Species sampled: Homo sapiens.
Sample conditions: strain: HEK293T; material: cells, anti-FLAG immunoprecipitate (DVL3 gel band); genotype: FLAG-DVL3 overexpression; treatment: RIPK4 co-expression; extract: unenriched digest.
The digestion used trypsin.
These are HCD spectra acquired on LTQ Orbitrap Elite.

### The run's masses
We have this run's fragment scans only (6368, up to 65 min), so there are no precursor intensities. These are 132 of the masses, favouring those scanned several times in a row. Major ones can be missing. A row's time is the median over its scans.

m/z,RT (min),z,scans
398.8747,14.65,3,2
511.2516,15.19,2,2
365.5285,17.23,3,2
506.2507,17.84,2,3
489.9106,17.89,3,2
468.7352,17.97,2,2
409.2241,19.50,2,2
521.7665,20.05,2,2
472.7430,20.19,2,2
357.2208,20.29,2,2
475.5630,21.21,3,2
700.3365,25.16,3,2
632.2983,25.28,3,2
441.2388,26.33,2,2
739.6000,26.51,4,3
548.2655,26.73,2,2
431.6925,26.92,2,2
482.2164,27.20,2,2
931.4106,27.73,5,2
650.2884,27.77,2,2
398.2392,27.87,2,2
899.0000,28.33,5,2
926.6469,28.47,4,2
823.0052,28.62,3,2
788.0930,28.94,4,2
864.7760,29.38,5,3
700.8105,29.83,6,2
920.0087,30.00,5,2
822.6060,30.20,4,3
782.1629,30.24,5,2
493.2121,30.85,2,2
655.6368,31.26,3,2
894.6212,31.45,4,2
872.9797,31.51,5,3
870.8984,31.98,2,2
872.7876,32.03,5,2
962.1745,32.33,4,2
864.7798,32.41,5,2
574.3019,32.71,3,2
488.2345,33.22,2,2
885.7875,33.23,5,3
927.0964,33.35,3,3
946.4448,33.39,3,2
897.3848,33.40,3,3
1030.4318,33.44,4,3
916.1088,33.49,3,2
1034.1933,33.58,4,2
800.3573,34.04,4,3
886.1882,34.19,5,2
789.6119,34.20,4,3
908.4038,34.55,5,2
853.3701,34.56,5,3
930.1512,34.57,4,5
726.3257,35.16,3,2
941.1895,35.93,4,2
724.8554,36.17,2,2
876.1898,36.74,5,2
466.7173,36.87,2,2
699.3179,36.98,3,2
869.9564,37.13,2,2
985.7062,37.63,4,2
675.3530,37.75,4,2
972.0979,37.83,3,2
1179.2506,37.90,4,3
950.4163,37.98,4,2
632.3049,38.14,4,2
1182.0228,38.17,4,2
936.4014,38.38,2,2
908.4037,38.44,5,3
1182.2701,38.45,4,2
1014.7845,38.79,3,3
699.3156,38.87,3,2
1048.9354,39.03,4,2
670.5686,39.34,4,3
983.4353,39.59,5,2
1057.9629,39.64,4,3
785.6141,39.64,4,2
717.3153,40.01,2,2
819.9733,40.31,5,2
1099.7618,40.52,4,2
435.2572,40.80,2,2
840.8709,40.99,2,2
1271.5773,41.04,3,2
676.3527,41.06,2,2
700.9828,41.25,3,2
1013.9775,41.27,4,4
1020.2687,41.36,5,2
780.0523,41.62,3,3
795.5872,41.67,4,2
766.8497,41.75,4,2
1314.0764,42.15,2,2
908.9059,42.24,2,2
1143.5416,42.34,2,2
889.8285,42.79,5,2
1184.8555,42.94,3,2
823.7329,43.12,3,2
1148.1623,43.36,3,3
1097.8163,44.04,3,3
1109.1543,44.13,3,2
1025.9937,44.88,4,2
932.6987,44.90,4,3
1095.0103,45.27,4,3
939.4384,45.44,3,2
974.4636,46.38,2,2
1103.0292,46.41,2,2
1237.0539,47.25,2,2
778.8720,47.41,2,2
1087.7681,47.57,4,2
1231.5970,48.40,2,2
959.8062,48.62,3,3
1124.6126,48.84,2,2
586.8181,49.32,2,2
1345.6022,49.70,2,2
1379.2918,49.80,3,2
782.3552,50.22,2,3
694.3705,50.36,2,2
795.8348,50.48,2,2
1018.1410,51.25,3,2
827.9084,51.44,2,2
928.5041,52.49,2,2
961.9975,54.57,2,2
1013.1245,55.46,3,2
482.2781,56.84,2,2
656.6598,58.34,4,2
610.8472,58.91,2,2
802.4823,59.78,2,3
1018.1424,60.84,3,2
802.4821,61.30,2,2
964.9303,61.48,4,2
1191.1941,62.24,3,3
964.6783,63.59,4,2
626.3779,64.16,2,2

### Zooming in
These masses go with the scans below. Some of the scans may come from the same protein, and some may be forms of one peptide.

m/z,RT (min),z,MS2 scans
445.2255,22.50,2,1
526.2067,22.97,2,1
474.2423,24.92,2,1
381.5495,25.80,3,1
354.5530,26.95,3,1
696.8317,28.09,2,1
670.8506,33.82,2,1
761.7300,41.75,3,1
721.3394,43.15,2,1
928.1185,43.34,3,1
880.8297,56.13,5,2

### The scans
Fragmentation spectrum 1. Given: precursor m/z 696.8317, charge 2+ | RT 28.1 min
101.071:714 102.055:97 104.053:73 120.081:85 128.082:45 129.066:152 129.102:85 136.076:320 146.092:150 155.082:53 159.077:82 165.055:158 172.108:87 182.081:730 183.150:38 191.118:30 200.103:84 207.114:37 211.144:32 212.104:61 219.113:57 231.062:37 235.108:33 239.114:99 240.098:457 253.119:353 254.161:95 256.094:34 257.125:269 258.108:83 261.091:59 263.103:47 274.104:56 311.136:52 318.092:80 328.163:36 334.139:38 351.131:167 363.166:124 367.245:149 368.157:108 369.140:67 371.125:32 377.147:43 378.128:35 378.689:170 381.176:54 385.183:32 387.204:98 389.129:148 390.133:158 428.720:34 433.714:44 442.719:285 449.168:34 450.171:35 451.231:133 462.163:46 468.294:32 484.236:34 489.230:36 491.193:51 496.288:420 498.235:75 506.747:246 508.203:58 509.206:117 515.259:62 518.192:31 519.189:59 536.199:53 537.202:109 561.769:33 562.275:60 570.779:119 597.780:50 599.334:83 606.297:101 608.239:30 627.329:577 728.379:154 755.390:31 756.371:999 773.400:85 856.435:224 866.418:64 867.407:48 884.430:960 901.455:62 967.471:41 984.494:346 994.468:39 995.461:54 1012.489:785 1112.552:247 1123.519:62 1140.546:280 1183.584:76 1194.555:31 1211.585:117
Peaks accounted for: [(756.371, "b6"), (884.430, "b7"), (1012.489, "b8"), (182.081, "y1"), (101.071, "Q immonium"), (627.329, "b5"), (240.098, "int. EQ-H2O"), (496.288, "b4"), (253.119, "y2"), (984.494, "a8"), (136.076, "Y immonium"), (442.719, "b7²⁺"), (1140.546, "b9"), (257.125, "int. QQ"), (1112.552, "a9"), (506.747, "b8²⁺"), (856.435, "a7"), (378.689, "b6²⁺"), (390.133, "int. EME"), (728.379, "a6"), (367.245, "b3"), (363.166, "y3-H2O"), (570.779, "b9²⁺"), (1211.585, "b10"), (606.297, "b10²⁺"), (102.055, "E immonium"), (254.161, "b2"), (172.108, "int. QA-CO"), (200.103, "int. QA"), (599.334, "a5"), (258.108, "int. EQ"), (1183.584, "a10"), (498.235, "b8-NH3²⁺"), (104.053, "M immonium"), (866.418, "b7-H2O"), (1123.519, "b9-NH3"), (261.091, "int. EM"), (995.461, "b8-NH3"), (381.176, "y3"), (597.780, "b10-NH3²⁺"), (867.407, "b7-NH3"), (433.714, "b7-H2O²⁺"), (183.150, "int. PL-CO"), (328.163, "int. QQA"), (235.108, "y2-H2O"), (561.769, "b9-H2O²⁺"), (468.294, "a4"), (211.144, "int. PL"), (385.183, "int. QQQ"), (518.192, "int. EMEQ"), (1194.555, "b10-NH3")]
What it could be:
1. RPLEMEQQQAY, probability 0.99
Source protein: Heterogeneous nuclear ribonucleoprotein U-like protein 1 (HNRNPUL1, Q9BUJ2)

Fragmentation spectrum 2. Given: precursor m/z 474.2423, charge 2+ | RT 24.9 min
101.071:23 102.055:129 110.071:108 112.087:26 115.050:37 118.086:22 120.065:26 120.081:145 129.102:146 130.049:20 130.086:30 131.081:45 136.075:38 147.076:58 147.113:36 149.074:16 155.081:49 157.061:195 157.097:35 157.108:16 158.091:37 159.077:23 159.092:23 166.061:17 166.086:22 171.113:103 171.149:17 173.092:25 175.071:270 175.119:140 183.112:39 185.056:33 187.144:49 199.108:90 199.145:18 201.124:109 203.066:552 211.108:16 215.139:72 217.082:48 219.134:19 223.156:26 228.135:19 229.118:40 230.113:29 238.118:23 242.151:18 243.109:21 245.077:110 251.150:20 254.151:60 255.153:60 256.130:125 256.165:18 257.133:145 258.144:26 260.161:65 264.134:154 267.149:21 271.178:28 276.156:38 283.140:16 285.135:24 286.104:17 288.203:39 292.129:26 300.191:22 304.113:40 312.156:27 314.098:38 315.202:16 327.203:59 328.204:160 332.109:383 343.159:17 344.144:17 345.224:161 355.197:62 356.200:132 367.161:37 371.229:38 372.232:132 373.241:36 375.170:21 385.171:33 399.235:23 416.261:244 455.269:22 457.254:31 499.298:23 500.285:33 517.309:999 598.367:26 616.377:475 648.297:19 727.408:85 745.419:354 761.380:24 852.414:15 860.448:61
Peaks accounted for: [(517.309, "y5"), (203.066, "b2"), (616.377, "y6"), (332.109, "b3"), (745.419, "y7"), (175.071, "a2"), (416.261, "y4"), (345.224, "y3"), (175.119, "y1"), (102.055, "E immonium"), (245.077, "int. DE"), (201.124, "int. VT"), (171.113, "int. GL"), (727.408, "y7-H2O"), (860.448, "y8"), (155.081, "int. TA-H2O"), (217.082, "int. DE-CO"), (229.118, "int. EV"), (304.113, "a3"), (288.203, "y2"), (183.112, "int. VT-H2O"), (314.098, "b3-H2O"), (158.091, "y1-NH3"), (185.056, "b2-H2O"), (500.285, "y5-NH3"), (230.113, "int. TAG"), (271.178, "y2-NH3"), (598.367, "y6-H2O"), (112.087, "R-NH3 immonium"), (173.092, "int. TA"), (399.235, "y4-NH3"), (499.298, "y5-H2O"), (242.151, "int. AGL"), (344.144, "int. DEV"), (157.108, "y1-H2O"), (211.108, "int. EV-H2O")]
What it could be:
1. SDEVTAGLR, probability 0.99
Source protein: 116 kDa U5 small nuclear ribonucleoprotein component (EFTUD2, Q15029)

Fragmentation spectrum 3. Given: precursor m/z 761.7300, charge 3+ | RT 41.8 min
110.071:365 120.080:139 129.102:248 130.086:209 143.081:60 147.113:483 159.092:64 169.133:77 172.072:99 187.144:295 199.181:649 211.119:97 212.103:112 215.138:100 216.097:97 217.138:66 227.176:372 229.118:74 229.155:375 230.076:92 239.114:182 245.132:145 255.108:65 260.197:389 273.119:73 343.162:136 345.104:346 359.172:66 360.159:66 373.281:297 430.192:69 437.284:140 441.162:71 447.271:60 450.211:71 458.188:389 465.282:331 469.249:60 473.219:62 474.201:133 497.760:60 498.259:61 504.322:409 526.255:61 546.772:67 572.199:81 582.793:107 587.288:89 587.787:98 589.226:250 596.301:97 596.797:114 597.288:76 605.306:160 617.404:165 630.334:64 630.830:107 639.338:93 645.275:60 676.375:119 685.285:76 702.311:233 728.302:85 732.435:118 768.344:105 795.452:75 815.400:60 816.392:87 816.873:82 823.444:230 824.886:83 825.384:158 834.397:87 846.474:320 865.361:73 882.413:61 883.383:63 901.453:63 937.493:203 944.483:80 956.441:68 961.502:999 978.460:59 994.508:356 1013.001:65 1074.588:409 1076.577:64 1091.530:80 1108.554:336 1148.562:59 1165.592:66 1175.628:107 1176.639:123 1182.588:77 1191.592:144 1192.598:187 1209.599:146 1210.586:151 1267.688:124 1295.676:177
Peaks accounted for: [(961.502, "y8"), (199.181, "a2"), (147.113, "y1"), (504.322, "y4"), (1074.588, "y9"), (458.188, "int. LDND"), (260.197, "y2"), (227.176, "b2"), (110.071, "H immonium"), (994.508, "b9"), (345.104, "int. DND"), (1108.554, "b10"), (465.282, "b4"), (846.474, "y7"), (373.281, "y3"), (187.144, "y3²⁺"), (129.102, "y1-H2O"), (823.444, "b7"), (130.086, "y1-NH3"), (937.493, "b8"), (1192.598, "b11-H2O isotope"), (239.114, "int. TH"), (617.404, "y5"), (605.306, "b11²⁺"), (825.384, "b15-NH3²⁺"), (1209.599, "b11"), (245.132, "int. IM"), (1191.592, "b11-H2O"), (437.284, "a4"), (120.080, "F immonium"), (343.162, "int. LDN"), (474.201, "int. NDIM"), (1176.639, "y10 isotope"), (676.375, "b6"), (732.435, "y6"), (596.797, "b11-NH3²⁺"), (212.103, "int. PN"), (1175.628, "y10"), (215.138, "int. IT"), (172.072, "int. NG"), (596.301, "b11-H2O²⁺"), (216.097, "int. NT"), (211.119, "int. TH-CO"), (230.076, "int. DN"), (824.886, "b15-H2O²⁺"), (1091.530, "b10-NH3"), (944.483, "y8-NH3"), (795.452, "a7"), (229.118, "int. LD"), (273.119, "int. GNT"), (450.211, "int. THPN"), (360.159, "int. DIM"), (217.138, "int. IM-CO"), (359.172, "int. PNF"), (255.108, "int. GNT-H2O"), (498.259, "b9²⁺ isotope"), (447.271, "b4-H2O"), (469.249, "b8²⁺"), (497.760, "b9²⁺")]
What it could be:
1. IITHPNFNGNTLDNDIMLIK, probability 0.99
Source protein: Trypsin (P00761, Sus scrofa), a common contaminant

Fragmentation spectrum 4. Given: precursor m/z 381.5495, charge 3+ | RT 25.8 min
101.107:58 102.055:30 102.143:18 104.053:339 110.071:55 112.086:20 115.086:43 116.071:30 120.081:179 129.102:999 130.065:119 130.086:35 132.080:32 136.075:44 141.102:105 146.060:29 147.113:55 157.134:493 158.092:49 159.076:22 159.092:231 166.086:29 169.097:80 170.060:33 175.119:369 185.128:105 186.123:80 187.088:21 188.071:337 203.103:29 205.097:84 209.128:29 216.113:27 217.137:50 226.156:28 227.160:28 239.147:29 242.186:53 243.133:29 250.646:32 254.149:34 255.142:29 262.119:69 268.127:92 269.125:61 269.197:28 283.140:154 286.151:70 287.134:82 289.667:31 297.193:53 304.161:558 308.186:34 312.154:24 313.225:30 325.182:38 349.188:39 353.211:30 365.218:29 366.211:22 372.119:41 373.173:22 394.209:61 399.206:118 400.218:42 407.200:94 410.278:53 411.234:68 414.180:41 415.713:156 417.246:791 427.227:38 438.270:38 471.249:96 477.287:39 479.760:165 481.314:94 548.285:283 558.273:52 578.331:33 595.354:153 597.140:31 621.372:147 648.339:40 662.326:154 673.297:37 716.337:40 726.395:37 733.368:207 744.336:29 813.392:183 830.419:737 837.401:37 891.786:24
Peaks accounted for: [(417.246, "y3"), (830.419, "y7"), (304.161, "y2"), (157.134, "a2"), (175.119, "y1"), (104.053, "M immonium"), (548.285, "y4"), (733.368, "y6"), (813.392, "y7-NH3"), (479.760, "y8²⁺"), (415.713, "y7²⁺"), (662.326, "y5"), (283.140, "int. PAN"), (595.354, "b6"), (141.102, "int. PA-CO"), (185.128, "b2"), (471.249, "y8-NH3²⁺"), (407.200, "y7-NH3²⁺"), (481.314, "b5"), (287.134, "y2-NH3"), (169.097, "int. PA"), (286.151, "y2-H2O"), (411.234, "b8-H2O²⁺"), (101.107, "K immonium"), (297.193, "int. KPA"), (410.278, "b4"), (242.186, "int. LK"), (158.092, "y1-NH3"), (400.218, "y3-NH3"), (414.180, "int. PANM"), (716.337, "y6-NH3"), (726.395, "b7"), (578.331, "b6-NH3"), (289.667, "b6-NH3²⁺"), (102.055, "E immonium"), (313.225, "b3"), (243.133, "int. LE"), (209.128, "y3²⁺"), (226.156, "int. KP"), (112.086, "R-NH3 immonium")]
What it could be:
1. ALKPANMLER, probability 0.99
Source protein: N-alpha-acetyltransferase 15, NatA auxiliary subunit (NAA15, Q9BXJ9)

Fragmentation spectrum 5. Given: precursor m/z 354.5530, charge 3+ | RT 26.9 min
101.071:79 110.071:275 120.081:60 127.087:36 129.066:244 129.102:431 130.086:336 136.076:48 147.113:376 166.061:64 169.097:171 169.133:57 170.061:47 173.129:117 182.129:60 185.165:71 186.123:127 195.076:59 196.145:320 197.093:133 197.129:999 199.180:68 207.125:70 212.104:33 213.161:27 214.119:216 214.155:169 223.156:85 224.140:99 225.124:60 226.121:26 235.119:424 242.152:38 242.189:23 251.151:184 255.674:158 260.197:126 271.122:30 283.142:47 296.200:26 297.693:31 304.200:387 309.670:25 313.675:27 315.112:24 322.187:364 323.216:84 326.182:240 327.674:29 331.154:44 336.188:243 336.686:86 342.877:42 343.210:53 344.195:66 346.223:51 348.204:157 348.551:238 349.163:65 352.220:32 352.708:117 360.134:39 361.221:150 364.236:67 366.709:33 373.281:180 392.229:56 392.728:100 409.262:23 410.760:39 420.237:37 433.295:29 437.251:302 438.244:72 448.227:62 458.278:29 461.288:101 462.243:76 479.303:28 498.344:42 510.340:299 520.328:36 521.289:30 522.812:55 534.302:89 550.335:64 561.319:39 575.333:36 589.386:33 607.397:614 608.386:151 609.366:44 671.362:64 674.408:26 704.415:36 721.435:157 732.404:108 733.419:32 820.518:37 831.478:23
Peaks accounted for: [(607.397, "y5"), (129.102, "y1-H2O"), (235.119, "int. PH"), (304.200, "y5²⁺"), (147.113, "y1"), (130.086, "y1-NH3"), (437.251, "b4-H2O"), (510.340, "y4"), (110.071, "H immonium"), (336.188, "b6-H2O²⁺"), (348.551, "prec-H2O³⁺"), (214.119, "int. VN"), (251.151, "int. HL"), (373.281, "y3"), (214.155, "a2"), (255.674, "y4²⁺"), (348.204, "int. PHL"), (721.435, "y6"), (361.221, "y6²⁺"), (186.123, "int. VN-CO"), (260.197, "y2"), (352.708, "y6-NH3²⁺"), (461.288, "int. PHLL"), (392.728, "b7-H2O²⁺"), (224.140, "b2-H2O"), (534.302, "b5-H2O"), (223.156, "int. HL-CO"), (101.071, "a1"), (462.243, "int. NPHL"), (185.165, "int. IV-CO"), (207.125, "int. PH-CO"), (364.236, "int. HLL"), (349.163, "int. NPH"), (671.362, "b6-H2O"), (225.124, "b2-NH3"), (410.760, "y7²⁺"), (242.152, "b2"), (704.415, "y6-NH3"), (212.104, "int. NP"), (458.278, "b8²⁺"), (213.161, "int. IV")]
What it could be:
1. QIVNPHLLK, probability 0.99
Source protein: Ribonucleoside-diphosphate reductase large subunit (RRM1, P23921)

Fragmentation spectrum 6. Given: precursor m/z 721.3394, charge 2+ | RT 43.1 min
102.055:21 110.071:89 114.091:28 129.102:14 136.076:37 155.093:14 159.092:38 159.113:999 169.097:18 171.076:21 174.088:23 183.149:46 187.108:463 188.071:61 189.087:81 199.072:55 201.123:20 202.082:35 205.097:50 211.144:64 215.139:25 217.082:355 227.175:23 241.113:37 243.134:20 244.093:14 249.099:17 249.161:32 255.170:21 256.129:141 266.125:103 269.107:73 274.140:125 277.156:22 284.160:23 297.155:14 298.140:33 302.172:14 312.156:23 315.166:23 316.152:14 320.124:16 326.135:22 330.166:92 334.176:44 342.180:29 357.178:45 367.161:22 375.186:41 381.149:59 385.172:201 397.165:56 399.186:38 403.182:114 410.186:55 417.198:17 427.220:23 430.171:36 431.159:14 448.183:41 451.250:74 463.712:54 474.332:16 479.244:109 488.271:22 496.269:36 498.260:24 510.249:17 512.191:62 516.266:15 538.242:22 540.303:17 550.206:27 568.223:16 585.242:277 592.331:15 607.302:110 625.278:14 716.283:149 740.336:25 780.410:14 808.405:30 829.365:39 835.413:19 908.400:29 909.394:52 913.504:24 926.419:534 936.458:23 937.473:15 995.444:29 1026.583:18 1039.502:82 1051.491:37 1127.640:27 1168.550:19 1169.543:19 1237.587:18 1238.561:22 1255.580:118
Peaks accounted for: [(159.113, "a2"), (926.419, "y7"), (187.108, "b2"), (217.082, "int. SE"), (585.242, "y4"), (385.172, "b4-H2O"), (716.283, "y5"), (256.129, "b3-H2O"), (274.140, "b3"), (1255.580, "y10"), (403.182, "b4"), (607.302, "int. PIMHQ"), (479.244, "int. PIMH"), (266.125, "int. HQ"), (330.166, "int. SEL"), (110.071, "H immonium"), (1039.502, "y8"), (189.087, "int. SE-CO"), (269.107, "int. MH"), (211.144, "int. LP"), (512.191, "int. MHQD"), (381.149, "int. HQD"), (397.165, "int. MHQ"), (199.072, "int. SE-H2O"), (463.712, "y7²⁺"), (909.394, "y7-NH3"), (205.097, "y1"), (183.149, "int. LP-CO"), (448.183, "y3"), (375.186, "a4"), (829.365, "y6"), (159.092, "W immonium"), (241.113, "int. MH-CO"), (430.171, "y3-H2O"), (298.140, "int. VSE-H2O"), (908.400, "y7-H2O"), (215.139, "int. EL-CO"), (498.260, "b5-H2O"), (427.220, "int. SELP"), (312.156, "int. SEL-H2O"), (1238.561, "y10-NH3"), (488.271, "a5"), (102.055, "E immonium"), (243.134, "int. EL"), (1169.543, "y9 isotope"), (1168.550, "y9"), (1237.587, "b11"), (169.097, "b2-H2O"), (510.249, "int. IMHQ"), (320.124, "y2"), (516.266, "b5"), (316.152, "int. VSE"), (244.093, "int. QD"), (431.159, "y3-NH3")]
What it could be:
1. SVSELPIMHQDW, probability 0.99

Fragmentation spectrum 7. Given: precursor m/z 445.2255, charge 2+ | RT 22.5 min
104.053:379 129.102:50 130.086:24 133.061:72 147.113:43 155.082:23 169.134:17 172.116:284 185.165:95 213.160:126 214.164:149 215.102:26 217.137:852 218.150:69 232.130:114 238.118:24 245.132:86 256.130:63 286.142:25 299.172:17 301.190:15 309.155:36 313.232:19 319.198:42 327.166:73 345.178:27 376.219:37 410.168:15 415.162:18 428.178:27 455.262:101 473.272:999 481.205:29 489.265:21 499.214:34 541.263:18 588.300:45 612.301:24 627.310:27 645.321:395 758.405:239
Peaks accounted for: [(473.272, "y5"), (217.137, "a2"), (645.321, "y7"), (104.053, "M immonium"), (758.405, "y8"), (455.262, "y5-H2O"), (245.132, "b2"), (327.166, "int. PGTA"), (218.150, "y2"), (256.130, "int. PGT"), (129.102, "y1-H2O"), (588.300, "y6"), (147.113, "y1"), (319.198, "y3"), (376.219, "y4"), (627.310, "y7-H2O"), (286.142, "y6-NH3²⁺"), (238.118, "int. PGT-H2O"), (130.086, "y1-NH3"), (155.082, "int. PG"), (301.190, "y3-H2O")]
What it could be:
1. MLGDPGTAK, probability 0.99
Source protein: DNA replication licensing factor MCM5 (MCM5, P33992)

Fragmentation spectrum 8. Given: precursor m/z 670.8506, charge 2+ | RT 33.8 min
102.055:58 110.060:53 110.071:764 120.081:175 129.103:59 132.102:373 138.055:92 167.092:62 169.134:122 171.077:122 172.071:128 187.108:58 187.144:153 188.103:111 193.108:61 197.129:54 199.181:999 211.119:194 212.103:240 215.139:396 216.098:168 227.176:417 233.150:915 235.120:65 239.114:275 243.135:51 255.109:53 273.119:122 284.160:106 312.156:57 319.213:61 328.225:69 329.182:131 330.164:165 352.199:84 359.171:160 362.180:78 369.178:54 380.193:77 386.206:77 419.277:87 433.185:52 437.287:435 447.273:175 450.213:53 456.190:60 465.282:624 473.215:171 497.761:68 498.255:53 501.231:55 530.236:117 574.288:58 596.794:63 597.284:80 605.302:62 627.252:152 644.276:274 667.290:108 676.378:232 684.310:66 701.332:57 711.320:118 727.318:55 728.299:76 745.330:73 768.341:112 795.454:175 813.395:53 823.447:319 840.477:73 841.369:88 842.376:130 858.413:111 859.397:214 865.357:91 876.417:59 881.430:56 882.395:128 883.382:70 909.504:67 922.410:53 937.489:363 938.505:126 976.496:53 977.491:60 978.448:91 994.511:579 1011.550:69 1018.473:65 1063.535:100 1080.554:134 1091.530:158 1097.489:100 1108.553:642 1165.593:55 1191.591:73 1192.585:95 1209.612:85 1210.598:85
Compared with scan 3, the neutral mass is about 942.48 Da lighter. The peaks in common include that scan's b6, b7, b8, b9, b9²⁺, b10, b11 and b11²⁺. Shifted by that mass: scan 3's y9 to 132.102 (y1 here), y10 to 233.150 (y2 here).
Peaks accounted for: [(199.181, "a2"), (233.150, "y2"), (110.071, "H immonium"), (1108.553, "b10"), (465.282, "b4"), (994.511, "b9"), (437.287, "a4"), (227.176, "b2"), (215.139, "y2-H2O"), (132.102, "y1"), (937.489, "b8"), (823.447, "b7"), (239.114, "int. TH"), (644.276, "int. PNFNGN"), (212.103, "int. PN"), (676.378, "b6"), (859.397, "y8-NH3"), (211.119, "int. TH-CO"), (120.081, "F immonium"), (447.273, "b4-H2O"), (795.454, "a7"), (473.215, "int. PNFN"), (216.098, "int. NT"), (330.164, "y3-NH3"), (359.171, "int. PNF"), (1091.530, "b10-NH3"), (1080.554, "a10"), (329.182, "y3-H2O"), (172.071, "int. NG"), (273.119, "int. GNT"), (530.236, "int. PNFNG"), (858.413, "y8-H2O"), (188.103, "int. NT-CO"), (1192.585, "b11-NH3"), (1209.612, "b11"), (352.199, "int. ITH"), (386.206, "y4-H2O"), (1191.591, "b11-H2O"), (328.225, "b3"), (497.761, "b9²⁺"), (235.120, "int. HP"), (596.794, "b11-NH3²⁺"), (605.302, "b11²⁺"), (977.491, "b9-NH3"), (876.417, "y8"), (501.231, "y5-NH3"), (255.109, "int. GNT-H2O"), (450.213, "int. THPN"), (976.496, "b9-H2O"), (433.185, "int. NFNG")]
What it could be:
1. IITHPNFNGNTL, probability 0.99
Source protein: Trypsin (P00761, Sus scrofa), a common contaminant

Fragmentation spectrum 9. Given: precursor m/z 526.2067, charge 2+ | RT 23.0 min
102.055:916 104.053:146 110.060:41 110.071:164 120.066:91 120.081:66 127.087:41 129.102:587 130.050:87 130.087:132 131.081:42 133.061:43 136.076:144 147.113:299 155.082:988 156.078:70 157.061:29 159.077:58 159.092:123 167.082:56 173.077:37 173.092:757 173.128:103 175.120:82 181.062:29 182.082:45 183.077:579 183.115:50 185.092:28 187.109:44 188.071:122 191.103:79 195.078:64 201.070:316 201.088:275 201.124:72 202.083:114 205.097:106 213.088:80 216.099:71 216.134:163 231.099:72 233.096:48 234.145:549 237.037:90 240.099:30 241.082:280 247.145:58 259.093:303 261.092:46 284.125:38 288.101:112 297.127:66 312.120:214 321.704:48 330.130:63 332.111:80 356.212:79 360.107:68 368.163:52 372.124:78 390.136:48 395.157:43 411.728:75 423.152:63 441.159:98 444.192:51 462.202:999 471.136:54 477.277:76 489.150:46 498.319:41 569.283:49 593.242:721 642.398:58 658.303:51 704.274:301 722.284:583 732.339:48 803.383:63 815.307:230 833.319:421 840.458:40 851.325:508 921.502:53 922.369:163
Peaks accounted for: [(462.202, "y3"), (102.055, "a1"), (173.092, "a2"), (593.242, "y4"), (129.102, "y1-H2O"), (722.284, "y5"), (183.077, "b2-H2O"), (234.145, "y2"), (851.325, "y6"), (833.319, "y6-H2O"), (259.093, "int. EE"), (704.274, "y5-H2O"), (147.113, "y1"), (241.082, "int. EE-H2O"), (201.088, "b2"), (312.120, "b3-H2O"), (216.134, "y2-H2O"), (922.369, "y7"), (104.053, "M immonium"), (130.087, "y1-NH3"), (441.159, "b4-H2O"), (332.111, "int. MC[+125.0477]-CO"), (372.124, "int. EEM-H2O"), (231.099, "int. EE-CO"), (360.107, "int. MC[+125.0477]"), (297.127, "y4²⁺"), (330.130, "b3"), (471.136, "int. EMC[+125.0477]-H2O"), (444.192, "y3-H2O"), (233.096, "int. EM-CO"), (390.136, "int. EEM"), (489.150, "int. EMC[+125.0477]"), (261.092, "int. EM")]
What it could be:
1. EAEEMC[+125.0477]SK, probability 0.90
Source protein: N-alpha-acetyltransferase 15, NatA auxiliary subunit (NAA15, Q9BXJ9) (or a close relative)

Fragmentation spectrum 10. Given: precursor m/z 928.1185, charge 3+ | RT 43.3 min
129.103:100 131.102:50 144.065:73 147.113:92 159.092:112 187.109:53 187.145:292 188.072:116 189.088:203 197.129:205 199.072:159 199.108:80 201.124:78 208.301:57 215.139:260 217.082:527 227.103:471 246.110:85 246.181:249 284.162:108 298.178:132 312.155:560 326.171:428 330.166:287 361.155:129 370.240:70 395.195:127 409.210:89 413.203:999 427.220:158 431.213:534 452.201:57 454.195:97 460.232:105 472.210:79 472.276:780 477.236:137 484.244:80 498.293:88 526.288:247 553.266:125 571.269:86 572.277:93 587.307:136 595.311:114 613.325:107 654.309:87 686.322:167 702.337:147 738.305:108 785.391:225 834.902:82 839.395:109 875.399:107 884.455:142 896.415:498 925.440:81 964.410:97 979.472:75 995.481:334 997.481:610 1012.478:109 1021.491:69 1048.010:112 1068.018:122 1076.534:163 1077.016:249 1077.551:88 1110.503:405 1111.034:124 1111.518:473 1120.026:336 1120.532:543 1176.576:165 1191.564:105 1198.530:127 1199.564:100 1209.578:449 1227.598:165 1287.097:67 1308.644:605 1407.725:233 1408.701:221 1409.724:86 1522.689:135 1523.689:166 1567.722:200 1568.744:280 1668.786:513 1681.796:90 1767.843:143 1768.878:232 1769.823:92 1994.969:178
Peaks accounted for: [(1120.532, "y22²⁺ isotope"), (1111.518, "y10"), (1120.026, "y22²⁺"), (1567.722, "y15"), (477.236, "y4"), (395.195, "y7²⁺"), (1111.034, "y22-H2O²⁺"), (1068.018, "y21-NH3²⁺"), (129.103, "y1-H2O"), (147.113, "y1")]
What it could be:
1. QATLESAELEAAQEAGAQPPPSQSQDK with an M+1 precursor, probability 0.25
Source protein: Threonine--tRNA ligase 2, cytoplasmic (TARS3, A2RTX5), if the peptide is right

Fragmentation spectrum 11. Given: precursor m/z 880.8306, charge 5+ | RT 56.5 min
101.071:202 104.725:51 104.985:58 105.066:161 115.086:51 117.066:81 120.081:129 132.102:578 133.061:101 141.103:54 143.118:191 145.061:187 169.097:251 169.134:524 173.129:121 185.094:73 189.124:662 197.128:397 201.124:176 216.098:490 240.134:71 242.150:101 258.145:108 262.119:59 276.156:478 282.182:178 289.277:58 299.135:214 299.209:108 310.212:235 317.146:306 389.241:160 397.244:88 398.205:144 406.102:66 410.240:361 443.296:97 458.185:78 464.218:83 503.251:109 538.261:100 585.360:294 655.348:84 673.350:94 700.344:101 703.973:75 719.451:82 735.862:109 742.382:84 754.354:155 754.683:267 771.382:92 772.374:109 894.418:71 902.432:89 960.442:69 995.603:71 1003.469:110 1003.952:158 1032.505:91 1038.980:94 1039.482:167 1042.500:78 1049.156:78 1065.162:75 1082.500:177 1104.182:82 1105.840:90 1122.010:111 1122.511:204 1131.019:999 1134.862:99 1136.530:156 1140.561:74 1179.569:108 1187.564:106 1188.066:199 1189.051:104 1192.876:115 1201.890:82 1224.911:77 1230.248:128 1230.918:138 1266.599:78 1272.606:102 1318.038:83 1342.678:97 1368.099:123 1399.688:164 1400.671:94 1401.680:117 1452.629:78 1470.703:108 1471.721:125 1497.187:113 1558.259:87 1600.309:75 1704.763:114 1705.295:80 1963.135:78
Peaks accounted for: nothing assigned
What it could be: no reliable match

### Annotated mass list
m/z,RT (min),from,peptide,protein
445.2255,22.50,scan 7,MLGDPGTAK,MCM5
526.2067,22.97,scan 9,EAEEMC[+125.0477]SK,NAA15 (or a close relative)
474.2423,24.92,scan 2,SDEVTAGLR,EFTUD2
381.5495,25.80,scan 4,ALKPANMLER,NAA15
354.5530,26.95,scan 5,QIVNPHLLK,RRM1
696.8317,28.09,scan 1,RPLEMEQQQAY,HNRNPUL1
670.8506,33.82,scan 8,IITHPNFNGNTL,"Trypsin (P00761) of Sus scrofa, a contaminant"
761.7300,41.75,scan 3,IITHPNFNGNTLDNDIMLIK,"Trypsin (P00761) of Sus scrofa, a contaminant"
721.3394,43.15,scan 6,SVSELPIMHQDW,-
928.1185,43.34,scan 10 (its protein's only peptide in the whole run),QATLESAELEAAQEAGAQPPPSQSQDK with an M+1 precursor (only a guess),"TARS3, if the peptide is right (rests on one peptide)"
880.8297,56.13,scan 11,unknown,-

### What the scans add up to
- Scans 3 and 8: 2 peptides of Trypsin (P00761, Sus scrofa), a common contaminant. These scans cover residues 78-97 of its 231 residues.
- Scans 4 and 9: 2 peptides of N-alpha-acetyltransferase 15, NatA auxiliary subunit (NAA15, Q9BXJ9). These scans cover residues 267-276 and 460-467 of its 866 residues. 1 of the peptides could also come from a close relative.